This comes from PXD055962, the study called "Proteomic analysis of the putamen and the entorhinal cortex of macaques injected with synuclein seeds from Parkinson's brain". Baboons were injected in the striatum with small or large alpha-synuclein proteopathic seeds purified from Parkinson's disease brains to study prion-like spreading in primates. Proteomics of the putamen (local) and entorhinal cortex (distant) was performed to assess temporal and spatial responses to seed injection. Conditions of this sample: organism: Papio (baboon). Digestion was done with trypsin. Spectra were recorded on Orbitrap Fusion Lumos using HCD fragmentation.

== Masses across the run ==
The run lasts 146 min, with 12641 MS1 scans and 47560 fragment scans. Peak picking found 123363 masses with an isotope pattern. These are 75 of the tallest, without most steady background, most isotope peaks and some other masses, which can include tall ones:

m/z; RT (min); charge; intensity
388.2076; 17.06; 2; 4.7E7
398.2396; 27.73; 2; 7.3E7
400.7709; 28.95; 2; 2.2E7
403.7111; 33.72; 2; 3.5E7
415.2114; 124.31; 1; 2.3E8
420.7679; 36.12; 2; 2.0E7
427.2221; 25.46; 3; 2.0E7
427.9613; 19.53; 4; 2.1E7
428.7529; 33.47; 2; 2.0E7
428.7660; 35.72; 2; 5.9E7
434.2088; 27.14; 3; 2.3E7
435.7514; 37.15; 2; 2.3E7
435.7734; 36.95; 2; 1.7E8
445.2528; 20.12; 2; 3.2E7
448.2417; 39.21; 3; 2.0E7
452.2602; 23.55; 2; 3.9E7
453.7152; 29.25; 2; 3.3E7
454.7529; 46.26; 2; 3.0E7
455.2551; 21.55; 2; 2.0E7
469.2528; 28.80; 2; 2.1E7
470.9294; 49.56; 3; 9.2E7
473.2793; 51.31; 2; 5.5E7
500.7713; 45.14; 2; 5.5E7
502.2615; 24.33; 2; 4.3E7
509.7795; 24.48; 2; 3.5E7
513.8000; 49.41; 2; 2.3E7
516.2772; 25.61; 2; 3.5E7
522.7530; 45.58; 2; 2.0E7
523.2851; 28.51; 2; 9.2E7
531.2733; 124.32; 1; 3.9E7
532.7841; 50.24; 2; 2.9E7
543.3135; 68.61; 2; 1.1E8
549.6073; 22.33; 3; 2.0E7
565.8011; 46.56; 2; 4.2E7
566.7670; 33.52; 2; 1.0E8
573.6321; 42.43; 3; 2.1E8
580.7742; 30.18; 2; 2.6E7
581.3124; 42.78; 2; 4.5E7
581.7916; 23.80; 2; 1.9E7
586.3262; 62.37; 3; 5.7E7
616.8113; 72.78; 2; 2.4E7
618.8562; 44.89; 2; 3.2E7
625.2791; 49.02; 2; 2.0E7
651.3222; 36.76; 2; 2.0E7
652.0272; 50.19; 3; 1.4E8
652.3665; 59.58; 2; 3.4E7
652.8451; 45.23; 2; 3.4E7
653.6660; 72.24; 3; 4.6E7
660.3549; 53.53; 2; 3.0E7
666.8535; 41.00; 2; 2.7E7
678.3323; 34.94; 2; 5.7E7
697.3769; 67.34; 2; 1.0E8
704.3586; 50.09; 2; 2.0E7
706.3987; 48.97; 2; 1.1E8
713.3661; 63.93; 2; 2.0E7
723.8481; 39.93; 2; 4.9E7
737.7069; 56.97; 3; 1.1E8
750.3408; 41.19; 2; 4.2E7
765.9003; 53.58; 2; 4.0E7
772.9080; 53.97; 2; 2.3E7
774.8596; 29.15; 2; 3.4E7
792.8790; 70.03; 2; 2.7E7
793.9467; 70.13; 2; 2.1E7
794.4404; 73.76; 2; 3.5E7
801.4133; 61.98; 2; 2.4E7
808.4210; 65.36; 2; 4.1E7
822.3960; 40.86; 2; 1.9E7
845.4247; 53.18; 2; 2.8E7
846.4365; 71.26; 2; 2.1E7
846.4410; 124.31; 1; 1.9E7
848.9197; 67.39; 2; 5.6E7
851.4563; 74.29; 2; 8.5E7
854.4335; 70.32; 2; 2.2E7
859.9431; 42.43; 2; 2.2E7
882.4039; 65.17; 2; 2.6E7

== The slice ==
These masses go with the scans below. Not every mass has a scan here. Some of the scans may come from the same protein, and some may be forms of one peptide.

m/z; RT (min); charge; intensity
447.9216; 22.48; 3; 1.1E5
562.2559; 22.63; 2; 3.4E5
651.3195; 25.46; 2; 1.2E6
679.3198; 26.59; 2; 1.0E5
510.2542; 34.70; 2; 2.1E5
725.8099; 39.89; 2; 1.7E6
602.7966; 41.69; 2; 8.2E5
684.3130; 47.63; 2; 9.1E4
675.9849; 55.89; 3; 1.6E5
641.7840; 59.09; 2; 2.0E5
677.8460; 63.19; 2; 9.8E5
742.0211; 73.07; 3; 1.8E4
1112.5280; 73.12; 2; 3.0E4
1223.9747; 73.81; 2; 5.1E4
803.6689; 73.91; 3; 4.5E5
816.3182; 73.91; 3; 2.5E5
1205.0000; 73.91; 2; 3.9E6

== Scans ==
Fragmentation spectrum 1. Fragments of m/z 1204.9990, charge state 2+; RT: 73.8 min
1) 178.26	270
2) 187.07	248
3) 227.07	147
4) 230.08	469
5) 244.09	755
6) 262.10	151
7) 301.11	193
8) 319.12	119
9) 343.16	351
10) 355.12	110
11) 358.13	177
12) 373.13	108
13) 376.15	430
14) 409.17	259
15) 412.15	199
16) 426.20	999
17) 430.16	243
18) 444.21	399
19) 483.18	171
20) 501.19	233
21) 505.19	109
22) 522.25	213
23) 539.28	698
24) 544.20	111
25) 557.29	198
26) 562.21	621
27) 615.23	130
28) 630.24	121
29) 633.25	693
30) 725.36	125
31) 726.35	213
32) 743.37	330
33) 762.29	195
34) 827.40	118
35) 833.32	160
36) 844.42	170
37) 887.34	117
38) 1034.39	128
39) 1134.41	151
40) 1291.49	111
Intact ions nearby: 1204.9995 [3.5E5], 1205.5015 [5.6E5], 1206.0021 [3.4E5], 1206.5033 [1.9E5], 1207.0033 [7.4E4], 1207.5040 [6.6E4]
Ranking:
* DNLTLWTSDTQGDEAEAGEGGEN (99%)
Source protein: 14-3-3 domain-containing protein (A0A096NQ71, Papio anubis)
Identified fragments: 187.07 is internal GE, 230.08 is b_2, 244.09 is y_2-H2O, 262.10 is y_2, 301.11 is y_3-H2O, 319.12 is y_3, 343.16 is b_3, 358.13 is y_4-H2O, 373.13 is internal GDEA, 376.15 is y_4, 426.20 is b_4-H2O, 430.16 is internal QGDE, 444.21 is b_4, 505.19 is y_5, 539.28 is b_5-H2O, 544.20 is y_6-H2O, 557.29 is b_5, 562.21 is y_6, 615.23 is y_7-H2O, 633.25 is y_7, 725.36 is b_6-H2O, 726.35 is b_6-NH3, 743.37 is b_6, 762.29 is y_8, 827.40 is b_7-NH3, 833.32 is y_9, 844.42 is b_7, 1134.41 is y_12

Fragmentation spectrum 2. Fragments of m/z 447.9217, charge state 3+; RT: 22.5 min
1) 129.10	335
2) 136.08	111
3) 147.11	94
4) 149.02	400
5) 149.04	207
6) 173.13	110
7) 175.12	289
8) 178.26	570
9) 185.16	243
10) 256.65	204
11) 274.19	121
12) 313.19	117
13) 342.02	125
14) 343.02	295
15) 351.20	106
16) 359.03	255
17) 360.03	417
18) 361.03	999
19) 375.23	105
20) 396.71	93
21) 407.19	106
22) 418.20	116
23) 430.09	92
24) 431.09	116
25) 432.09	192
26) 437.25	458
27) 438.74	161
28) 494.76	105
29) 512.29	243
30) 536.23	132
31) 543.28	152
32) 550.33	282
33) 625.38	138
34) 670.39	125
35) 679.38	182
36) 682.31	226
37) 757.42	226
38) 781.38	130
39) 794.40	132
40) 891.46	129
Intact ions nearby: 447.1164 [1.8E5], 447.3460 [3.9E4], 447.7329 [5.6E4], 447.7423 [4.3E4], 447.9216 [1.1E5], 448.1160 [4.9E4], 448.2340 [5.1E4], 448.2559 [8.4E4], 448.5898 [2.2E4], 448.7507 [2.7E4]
Ranking:
* KKPPPDEIYVR (99%)
Source protein: glutathione transferase (GSTA4, A0A8I5NW93, Papio anubis)
Identified fragments: 129.10 is b_2++, 136.08 is imm Y, 175.12 is y_1, 274.19 is y_2, 396.71 is b_7++, 407.19 is internal PPPD, 437.25 is y_3, 494.76 is y_8++, 536.23 is internal PPPDE, 543.28 is y_9++, 550.33 is y_4, 679.38 is y_5, 794.40 is y_6, 891.46 is y_7

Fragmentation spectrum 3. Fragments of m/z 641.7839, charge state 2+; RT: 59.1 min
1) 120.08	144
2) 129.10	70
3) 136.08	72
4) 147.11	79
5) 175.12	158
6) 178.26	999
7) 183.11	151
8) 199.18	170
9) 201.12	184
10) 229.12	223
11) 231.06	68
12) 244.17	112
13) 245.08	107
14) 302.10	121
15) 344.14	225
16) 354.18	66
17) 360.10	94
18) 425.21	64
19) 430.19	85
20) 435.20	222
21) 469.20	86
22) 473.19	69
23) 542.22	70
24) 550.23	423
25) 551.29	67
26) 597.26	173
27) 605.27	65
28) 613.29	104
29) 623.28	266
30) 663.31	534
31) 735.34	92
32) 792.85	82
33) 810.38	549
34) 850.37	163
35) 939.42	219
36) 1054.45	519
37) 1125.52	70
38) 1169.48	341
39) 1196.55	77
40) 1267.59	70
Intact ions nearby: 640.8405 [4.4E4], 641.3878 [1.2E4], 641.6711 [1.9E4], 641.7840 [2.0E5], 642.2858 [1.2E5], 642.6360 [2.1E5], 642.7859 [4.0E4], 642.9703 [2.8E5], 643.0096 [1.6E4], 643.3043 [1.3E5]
Ranking:
* LDDEFLDMER (99%)
Source protein: SH3 domain containing GRB2 like 3, endophilin A3 (SH3GL3, A0A2I3N7A0, Papio anubis)
Identified fragments: 120.08 is imm F, 175.12 is y_1, 201.12 is a_2, 229.12 is b_2, 231.06 is internal DD, 245.08 is internal DE, 344.14 is b_3, 360.10 is internal DDE, 435.20 is y_3, 473.19 is b_4, 550.23 is y_4, 663.31 is y_5, 810.38 is y_6, 939.42 is y_7, 1054.45 is y_8, 1169.48 is y_9
Probably co-isolated: LLDDAMAADKSDEWFAK, charge 3, m/z 642.64; its peaks: 147.11 is y_1, 551.29 is y_4, 1125.52 is y_9, 1196.55 is y_10, 1267.59 is y_11

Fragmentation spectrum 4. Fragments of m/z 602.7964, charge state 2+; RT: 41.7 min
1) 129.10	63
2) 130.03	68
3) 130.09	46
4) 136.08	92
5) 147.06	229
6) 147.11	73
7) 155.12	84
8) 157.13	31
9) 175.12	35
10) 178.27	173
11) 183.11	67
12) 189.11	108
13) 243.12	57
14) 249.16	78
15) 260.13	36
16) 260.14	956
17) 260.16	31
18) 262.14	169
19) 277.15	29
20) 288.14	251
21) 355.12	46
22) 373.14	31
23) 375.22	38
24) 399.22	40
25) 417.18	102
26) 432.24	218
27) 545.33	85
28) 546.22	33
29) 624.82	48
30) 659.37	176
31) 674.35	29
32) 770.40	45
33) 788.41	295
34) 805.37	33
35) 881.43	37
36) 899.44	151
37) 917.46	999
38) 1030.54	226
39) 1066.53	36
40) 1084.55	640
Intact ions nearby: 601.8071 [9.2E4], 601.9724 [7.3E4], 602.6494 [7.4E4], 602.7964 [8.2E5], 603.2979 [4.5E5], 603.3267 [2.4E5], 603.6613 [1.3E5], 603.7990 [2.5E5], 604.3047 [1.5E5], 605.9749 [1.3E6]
Ranking:
* C[+71.0371]LEENLGIDK (90%)
Source protein: Amino acid transporter (SLC1A2, A0A2I3LZQ5, Papio anubis)
Identified fragments: 129.10 is y_1-H2O, 130.09 is y_1-NH3, 147.06 is a_1, 147.11 is y_1, 260.14 is a_2, 262.14 is y_2, 288.14 is b_2, 355.12 is internal EEN-H2O, 373.14 is internal EEN, 375.22 is y_3, 399.22 is internal LGID, 417.18 is b_3, 432.24 is y_4, 545.33 is y_5, 546.22 is b_4, 659.37 is y_6, 770.40 is y_7-H2O, 788.41 is y_7, 899.44 is y_8-H2O, 917.46 is y_8, 1030.54 is y_9

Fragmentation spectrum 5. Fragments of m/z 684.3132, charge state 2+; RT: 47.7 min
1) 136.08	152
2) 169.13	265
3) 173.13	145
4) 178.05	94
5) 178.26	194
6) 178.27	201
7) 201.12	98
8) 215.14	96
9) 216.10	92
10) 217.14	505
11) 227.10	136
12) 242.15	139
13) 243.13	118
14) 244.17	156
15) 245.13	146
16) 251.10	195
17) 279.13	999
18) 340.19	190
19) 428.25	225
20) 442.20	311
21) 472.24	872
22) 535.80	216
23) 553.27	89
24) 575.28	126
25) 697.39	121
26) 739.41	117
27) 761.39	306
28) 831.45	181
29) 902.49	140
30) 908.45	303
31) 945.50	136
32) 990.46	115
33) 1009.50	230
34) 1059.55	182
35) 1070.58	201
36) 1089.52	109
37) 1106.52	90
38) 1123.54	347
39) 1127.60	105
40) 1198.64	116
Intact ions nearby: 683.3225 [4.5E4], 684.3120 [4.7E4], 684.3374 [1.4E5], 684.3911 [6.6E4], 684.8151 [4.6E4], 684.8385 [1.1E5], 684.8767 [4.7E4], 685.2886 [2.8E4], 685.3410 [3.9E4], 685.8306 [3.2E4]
Ranking:
* DYVEEEVIDEK (60%)
Source protein: Rab3 GTPase-activating protein catalytic subunit (RAB3GAP1, A0A2I3LSE5, Papio anubis), if the peptide is right
Identified fragments: 136.08 is imm Y, 251.10 is a_2, 990.46 is y_8, 1089.52 is y_9
Probably co-isolated: IMNTFSVM[+15.9949]PSPK, charge 2, m/z 684.34; its peaks: 244.17 is y_2, 245.13 is b_2, 428.25 is y_4, 575.28 is y_5, 761.39 is y_7, 908.45 is y_8, 1009.50 is y_9, 1123.54 is y_10

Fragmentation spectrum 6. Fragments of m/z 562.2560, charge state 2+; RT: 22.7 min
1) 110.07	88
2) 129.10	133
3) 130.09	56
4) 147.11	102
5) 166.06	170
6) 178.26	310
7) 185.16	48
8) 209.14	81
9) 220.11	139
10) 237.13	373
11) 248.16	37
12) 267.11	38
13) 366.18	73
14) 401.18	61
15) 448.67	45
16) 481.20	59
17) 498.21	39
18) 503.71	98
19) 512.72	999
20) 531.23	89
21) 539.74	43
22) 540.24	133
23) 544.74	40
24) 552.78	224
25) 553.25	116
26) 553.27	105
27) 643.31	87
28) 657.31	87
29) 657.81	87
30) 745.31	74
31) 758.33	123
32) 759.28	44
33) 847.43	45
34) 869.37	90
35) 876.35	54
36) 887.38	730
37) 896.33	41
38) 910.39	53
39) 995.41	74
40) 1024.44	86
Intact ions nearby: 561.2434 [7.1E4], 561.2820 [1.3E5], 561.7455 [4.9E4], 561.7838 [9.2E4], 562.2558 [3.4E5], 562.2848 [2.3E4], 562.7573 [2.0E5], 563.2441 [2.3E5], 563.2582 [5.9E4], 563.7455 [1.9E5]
Ranking:
* VHEDIEMTK with a sodium ion in place of a proton (+21.982 Da) (unlocalised) (90%)
Source protein: Amino acid transporter (SLC1A2, A0A2I3LZQ5, Papio anubis)
Identified fragments: 110.07 is imm H, 129.10 is y_1-H2O, 130.09 is y_1-NH3, 147.11 is y_1, 209.14 is a_2, 237.13 is b_2, 248.16 is y_2, 267.11 is internal HE, 366.18 is b_3, 481.20 is b_4, 503.71 is y_8-H2O++, 512.72 is y_8++, 553.25 is precursor-H2O++, 643.31 is y_5, 745.31 is b_6, 758.33 is y_6, 869.37 is y_7-H2O, 876.35 is b_7, 887.38 is y_7, 1024.44 is y_8

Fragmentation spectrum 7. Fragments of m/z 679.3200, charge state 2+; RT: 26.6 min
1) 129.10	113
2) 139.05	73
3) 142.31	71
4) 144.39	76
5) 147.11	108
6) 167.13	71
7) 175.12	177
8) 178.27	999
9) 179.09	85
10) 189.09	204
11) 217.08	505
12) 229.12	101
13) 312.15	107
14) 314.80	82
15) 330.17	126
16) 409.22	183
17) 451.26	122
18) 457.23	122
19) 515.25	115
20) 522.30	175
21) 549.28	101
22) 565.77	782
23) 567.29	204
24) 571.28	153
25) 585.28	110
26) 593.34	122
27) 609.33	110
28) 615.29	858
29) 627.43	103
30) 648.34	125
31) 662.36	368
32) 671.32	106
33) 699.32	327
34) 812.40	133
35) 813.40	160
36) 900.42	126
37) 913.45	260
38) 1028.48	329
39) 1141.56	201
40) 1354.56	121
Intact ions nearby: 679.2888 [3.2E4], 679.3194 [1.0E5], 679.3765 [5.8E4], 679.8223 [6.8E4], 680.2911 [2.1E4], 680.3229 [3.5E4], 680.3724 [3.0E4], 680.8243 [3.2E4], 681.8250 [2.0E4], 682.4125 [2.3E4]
Ranking:
* SELDTIDSQH[+57.0215]R (65%)
* SELDTID[+57.0215]SQHR (10%)
Source protein: Amino acid transporter (SLC1A2, A0A2I3LZQ5, Papio anubis), if the peptide is right
Identified fragments for the first candidate: 175.12 is y_1, 189.09 is a_2, 217.08 is b_2, 312.15 is b_3-H2O, 330.17 is b_3, 457.23 is y_7++, 571.28 is y_9++, 699.32 is y_5, 812.40 is y_6, 913.45 is y_7, 1028.48 is y_8, 1141.56 is y_9

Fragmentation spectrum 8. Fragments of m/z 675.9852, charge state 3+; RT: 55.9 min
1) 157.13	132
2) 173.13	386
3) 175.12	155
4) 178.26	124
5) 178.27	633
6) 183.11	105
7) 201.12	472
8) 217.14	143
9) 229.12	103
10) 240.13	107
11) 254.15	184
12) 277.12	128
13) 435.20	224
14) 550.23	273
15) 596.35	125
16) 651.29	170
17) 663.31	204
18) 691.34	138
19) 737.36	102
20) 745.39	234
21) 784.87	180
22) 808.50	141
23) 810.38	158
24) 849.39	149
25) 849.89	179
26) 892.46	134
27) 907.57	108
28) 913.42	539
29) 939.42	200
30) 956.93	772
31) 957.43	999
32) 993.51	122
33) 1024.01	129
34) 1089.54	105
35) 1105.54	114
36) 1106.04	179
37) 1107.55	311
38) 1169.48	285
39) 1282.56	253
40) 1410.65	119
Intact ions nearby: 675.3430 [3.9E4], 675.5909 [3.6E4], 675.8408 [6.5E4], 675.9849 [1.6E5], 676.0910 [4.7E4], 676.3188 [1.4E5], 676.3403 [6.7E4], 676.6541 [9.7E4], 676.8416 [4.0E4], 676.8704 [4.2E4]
Against scan 3, this peptide measures about 743.38 Da heavier. Recurring here: that scan's y_1, y_3, y_4, y_5, y_6, y_7 and y_9.
Ranking:
* ISGAEGTKLDDEFLDMER (99%)
Source protein: SH3 domain containing GRB2 like 3, endophilin A3 (SH3GL3, A0A2I3N7A0, Papio anubis)
Identified fragments: 173.13 is a_2, 175.12 is y_1, 183.11 is b_2-H2O, 201.12 is b_2, 229.12 is internal LD, 240.13 is b_3-H2O, 277.12 is internal EF, 435.20 is y_3, 550.23 is y_4, 663.31 is y_5, 784.87 is y_13++, 810.38 is y_6, 849.39 is y_14++, 849.89 is y_14++ isotope, 913.42 is y_16++, 939.42 is y_7, 956.93 is y_17++, 957.43 is y_17++ isotope, 1169.48 is y_9, 1282.56 is y_10, 1410.65 is y_11

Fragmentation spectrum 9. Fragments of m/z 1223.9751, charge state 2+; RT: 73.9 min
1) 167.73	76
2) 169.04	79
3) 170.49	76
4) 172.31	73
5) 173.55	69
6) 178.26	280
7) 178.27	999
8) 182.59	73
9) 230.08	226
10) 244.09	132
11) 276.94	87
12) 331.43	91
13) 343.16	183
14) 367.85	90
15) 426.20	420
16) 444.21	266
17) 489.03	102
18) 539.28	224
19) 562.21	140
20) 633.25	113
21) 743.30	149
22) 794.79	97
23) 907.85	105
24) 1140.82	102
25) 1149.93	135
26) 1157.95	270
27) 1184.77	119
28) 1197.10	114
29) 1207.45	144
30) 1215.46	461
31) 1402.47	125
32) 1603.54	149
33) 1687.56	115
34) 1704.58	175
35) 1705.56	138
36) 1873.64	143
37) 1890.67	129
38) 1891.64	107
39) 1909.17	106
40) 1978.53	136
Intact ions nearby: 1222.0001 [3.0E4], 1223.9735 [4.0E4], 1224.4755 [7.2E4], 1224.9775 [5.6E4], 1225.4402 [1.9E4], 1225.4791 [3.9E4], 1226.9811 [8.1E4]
Ranking:
* DNLTLWTSDTQGDEAEAGEGGEN with a calcium ion in place of two protons (+37.947 Da) (unlocalised) (40%)
Source protein: 14-3-3 domain-containing protein (A0A096NQ71, Papio anubis), if the peptide is right
Identified fragments: 230.08 is b_2, 244.09 is y_2-H2O, 343.16 is b_3, 426.20 is b_4-H2O, 444.21 is b_4, 539.28 is b_5-H2O, 562.21 is y_6, 633.25 is y_7, 1215.46 is precursor-NH3++, 1603.54 is y_16, 1687.56 is y_17-NH3, 1704.58 is y_17, 1873.64 is y_18-NH3, 1890.67 is y_18

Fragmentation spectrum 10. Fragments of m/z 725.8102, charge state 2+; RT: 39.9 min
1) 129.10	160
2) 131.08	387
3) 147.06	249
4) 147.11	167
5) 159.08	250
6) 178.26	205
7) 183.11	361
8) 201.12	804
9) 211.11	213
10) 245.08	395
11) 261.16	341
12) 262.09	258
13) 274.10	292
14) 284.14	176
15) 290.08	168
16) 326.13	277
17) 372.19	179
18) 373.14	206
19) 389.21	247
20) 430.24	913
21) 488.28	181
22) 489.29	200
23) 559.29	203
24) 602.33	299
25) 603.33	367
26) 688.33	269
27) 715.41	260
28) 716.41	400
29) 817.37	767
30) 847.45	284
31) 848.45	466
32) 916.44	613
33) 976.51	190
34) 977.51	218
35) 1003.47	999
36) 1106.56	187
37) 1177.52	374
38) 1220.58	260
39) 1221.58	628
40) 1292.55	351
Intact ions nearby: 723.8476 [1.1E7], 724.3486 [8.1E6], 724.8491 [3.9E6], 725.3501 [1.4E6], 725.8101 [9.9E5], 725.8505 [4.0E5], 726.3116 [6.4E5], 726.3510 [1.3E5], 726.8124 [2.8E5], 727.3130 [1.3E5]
Ranking:
* SADC[+71.0371]SVEEEPWK (90%)
Source protein: Amino acid transporter (SLC1A2, A0A2I3LZQ5, Papio anubis)
Identified fragments: 129.10 is y_1-H2O, 131.08 is a_2, 147.11 is y_1, 159.08 is b_2, 262.09 is internal C[+71.0371]S, 274.10 is b_3, 284.14 is internal PW, 290.08 is internal DC[+71.0371], 430.24 is y_3, 559.29 is y_4, 688.33 is y_5, 817.37 is y_6, 916.44 is y_7, 1003.47 is y_8, 1177.52 is y_9, 1292.55 is y_10

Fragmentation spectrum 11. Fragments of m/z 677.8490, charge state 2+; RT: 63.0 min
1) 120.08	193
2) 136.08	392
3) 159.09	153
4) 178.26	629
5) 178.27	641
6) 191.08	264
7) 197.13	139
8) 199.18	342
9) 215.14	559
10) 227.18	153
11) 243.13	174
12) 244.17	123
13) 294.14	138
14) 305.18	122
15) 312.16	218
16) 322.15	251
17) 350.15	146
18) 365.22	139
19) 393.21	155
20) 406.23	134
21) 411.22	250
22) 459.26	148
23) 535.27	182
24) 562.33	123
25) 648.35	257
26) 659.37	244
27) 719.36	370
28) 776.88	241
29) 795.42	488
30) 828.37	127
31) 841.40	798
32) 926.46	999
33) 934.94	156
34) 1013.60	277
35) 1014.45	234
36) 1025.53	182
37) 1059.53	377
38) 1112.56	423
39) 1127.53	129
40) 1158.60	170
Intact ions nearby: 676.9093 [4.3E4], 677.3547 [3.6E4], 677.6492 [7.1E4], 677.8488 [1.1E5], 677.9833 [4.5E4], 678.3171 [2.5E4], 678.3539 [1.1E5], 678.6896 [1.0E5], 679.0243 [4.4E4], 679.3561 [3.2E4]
Ranking:
* ELSVMFIETSAK (99%)
Source protein: a variant or close relative of small monomeric GTPase (RAB6A, A0A2I3MR52, Papio anubis)
Identified fragments: 120.08 is imm F, 215.14 is a_2, 243.13 is b_2, 305.18 is y_3, 312.16 is b_3-H2O, 406.23 is y_4, 411.22 is b_4-H2O, 535.27 is y_5, 648.35 is y_6, 795.42 is y_7, 926.46 is y_8, 1025.53 is y_9, 1112.56 is y_10

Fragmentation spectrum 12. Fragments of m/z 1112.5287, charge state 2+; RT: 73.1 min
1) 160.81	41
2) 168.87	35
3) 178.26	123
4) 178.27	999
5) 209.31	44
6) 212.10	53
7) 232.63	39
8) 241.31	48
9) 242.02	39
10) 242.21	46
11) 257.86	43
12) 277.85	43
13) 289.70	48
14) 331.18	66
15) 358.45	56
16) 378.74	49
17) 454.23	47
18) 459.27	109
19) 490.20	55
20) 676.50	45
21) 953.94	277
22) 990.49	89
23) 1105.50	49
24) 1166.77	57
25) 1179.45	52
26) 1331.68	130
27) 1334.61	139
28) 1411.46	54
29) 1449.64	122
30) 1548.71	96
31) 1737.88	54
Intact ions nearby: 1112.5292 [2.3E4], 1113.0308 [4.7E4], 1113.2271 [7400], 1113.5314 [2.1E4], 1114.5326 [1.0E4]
Ranking:
* LGFPGGFVDTQDSSLEDGLNR (90%)
Source protein: U8 snoRNA-decapping enzyme (NUDT16, A0A096MTN4, Papio anubis)
Identified fragments: 212.10 is internal PGG, 459.27 is y_4, 953.94 is y_18++, 990.49 is y_9, 1105.50 is y_10, 1334.61 is y_12, 1449.64 is y_13, 1548.71 is y_14

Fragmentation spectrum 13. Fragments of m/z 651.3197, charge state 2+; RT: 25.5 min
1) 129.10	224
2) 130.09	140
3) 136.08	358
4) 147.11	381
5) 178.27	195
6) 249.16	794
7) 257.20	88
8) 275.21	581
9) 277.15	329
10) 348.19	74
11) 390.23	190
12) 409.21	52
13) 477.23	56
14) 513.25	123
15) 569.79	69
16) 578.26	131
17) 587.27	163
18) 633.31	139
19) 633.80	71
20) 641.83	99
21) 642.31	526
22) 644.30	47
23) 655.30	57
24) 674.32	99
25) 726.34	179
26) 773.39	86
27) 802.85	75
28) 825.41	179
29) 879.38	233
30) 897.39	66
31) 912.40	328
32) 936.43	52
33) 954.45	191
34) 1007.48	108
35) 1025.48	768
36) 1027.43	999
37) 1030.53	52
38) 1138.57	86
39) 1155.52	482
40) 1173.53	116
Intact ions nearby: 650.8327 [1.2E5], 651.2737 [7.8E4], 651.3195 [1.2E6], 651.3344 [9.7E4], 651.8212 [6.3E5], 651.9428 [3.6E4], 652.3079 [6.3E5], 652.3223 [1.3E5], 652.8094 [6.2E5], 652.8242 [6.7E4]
Ranking: unidentified

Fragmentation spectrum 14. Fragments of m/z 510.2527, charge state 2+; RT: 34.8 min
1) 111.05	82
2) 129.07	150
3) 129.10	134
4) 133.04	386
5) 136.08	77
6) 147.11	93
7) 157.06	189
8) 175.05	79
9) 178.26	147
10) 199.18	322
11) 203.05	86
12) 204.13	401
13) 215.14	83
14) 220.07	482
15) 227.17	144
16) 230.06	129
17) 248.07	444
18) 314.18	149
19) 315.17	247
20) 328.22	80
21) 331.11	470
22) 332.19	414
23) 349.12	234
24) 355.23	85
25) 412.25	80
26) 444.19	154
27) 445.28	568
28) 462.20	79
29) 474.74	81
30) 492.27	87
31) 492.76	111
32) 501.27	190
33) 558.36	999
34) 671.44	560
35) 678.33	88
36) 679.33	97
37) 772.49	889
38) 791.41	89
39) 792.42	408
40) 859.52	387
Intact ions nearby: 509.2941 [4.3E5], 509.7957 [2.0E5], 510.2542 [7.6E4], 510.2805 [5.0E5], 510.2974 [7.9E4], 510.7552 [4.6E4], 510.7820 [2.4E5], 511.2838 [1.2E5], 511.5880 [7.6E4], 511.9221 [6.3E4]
Ranking:
* ESTDEILGR (60%)
Source protein: Rab3 GTPase-activating protein catalytic subunit (RAB3GAP1, A0A2I3LSE5, Papio anubis), if the peptide is right
Identified fragments: no assignments
Probably co-isolated: C[+57.0215]STILLQGK, charge 2, m/z 510.28; its peaks: 147.11 is y_1, 204.13 is y_2, 248.07 is b_2, 332.19 is y_3, 349.12 is b_3, 445.28 is y_4, 462.20 is b_4, 558.36 is y_5, 671.44 is y_6, 772.49 is y_7, 859.52 is y_8

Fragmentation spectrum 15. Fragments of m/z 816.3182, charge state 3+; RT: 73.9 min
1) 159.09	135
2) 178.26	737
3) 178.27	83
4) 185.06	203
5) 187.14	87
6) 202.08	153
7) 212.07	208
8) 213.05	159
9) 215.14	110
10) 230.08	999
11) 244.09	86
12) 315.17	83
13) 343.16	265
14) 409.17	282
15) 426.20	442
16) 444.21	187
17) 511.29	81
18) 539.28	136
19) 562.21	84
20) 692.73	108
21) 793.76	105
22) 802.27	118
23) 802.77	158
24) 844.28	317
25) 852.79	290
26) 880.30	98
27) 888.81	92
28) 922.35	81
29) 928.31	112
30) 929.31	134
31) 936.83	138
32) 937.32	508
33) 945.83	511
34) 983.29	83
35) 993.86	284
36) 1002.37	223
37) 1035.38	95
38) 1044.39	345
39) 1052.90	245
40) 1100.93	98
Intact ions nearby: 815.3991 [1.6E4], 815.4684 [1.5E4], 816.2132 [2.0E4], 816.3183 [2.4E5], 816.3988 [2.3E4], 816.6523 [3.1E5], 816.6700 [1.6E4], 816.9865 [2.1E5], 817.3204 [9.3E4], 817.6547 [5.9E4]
Ranking:
* DNLTLWTSDTQGDEAEAGEGGEN and a calcium ion in place of two protons (+37.947 Da), position not fixed by the fragments (40%)
Source protein: 14-3-3 domain-containing protein (A0A096NQ71, Papio anubis), if the peptide is right
Identified fragments: 159.09 is imm W, 202.08 is a_2, 212.07 is b_2-H2O, 213.05 is b_2-NH3, 230.08 is b_2, 244.09 is y_2-H2O, 315.17 is a_3, 343.16 is b_3, 426.20 is b_4-H2O, 444.21 is b_4, 539.28 is b_5-H2O, 562.21 is y_6, 983.29 is y_10-NH3

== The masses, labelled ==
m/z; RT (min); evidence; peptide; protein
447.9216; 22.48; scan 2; KKPPPDEIYVR; GSTA4
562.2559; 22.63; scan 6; VHEDIEMTK with a sodium ion in place of a proton (+21.982 Da); the site is not settled; SLC1A2
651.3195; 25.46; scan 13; unknown; -
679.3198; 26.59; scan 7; SELDTIDSQH[+57.0215]R (uncertain); SLC1A2, if the peptide is right
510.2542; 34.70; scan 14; ESTDEILGR (uncertain); RAB3GAP1, if the peptide is right
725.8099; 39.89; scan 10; SADC[+71.0371]SVEEEPWK; SLC1A2
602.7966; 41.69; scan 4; C[+71.0371]LEENLGIDK; SLC1A2
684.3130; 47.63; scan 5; DYVEEEVIDEK (uncertain); RAB3GAP1, if the peptide is right
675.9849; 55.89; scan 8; ISGAEGTKLDDEFLDMER; SH3GL3
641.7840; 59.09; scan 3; LDDEFLDMER; SH3GL3
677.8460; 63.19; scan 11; ELSVMFIETSAK; a variant or close relative of RAB6A
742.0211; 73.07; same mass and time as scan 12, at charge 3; LGFPGGFVDTQDSSLEDGLNR; NUDT16
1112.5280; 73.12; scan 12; LGFPGGFVDTQDSSLEDGLNR; NUDT16
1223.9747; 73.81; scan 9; DNLTLWTSDTQGDEAEAGEGGEN, carrying a calcium ion in place of two protons (+37.947 Da) at an undetermined site (only a guess); 14-3-3 domain-containing protein (A0A096NQ71), if the peptide is right
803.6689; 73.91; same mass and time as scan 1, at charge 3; DNLTLWTSDTQGDEAEAGEGGEN; 14-3-3 domain-containing protein (A0A096NQ71)
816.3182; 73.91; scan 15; DNLTLWTSDTQGDEAEAGEGGEN and a calcium ion in place of two protons (+37.947 Da), position not fixed by the fragments (only a guess); 14-3-3 domain-containing protein (A0A096NQ71), if the peptide is right
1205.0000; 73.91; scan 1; DNLTLWTSDTQGDEAEAGEGGEN; 14-3-3 domain-containing protein (A0A096NQ71)

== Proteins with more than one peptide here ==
- Scans 3 and 8: 2 peptides of SH3 domain containing GRB2 like 3, endophilin A3 (SH3GL3, A0A2I3N7A0, Papio anubis). These scans cover residues 21-38 of its 347 residues.
- Scans 4, 6 and 10: 3 peptides of Amino acid transporter (SLC1A2, A0A2I3LZQ5, Papio anubis). These scans cover residues 374-383, 510-518 and 560-571 of its 574 residues. Scan 7 may belong here too.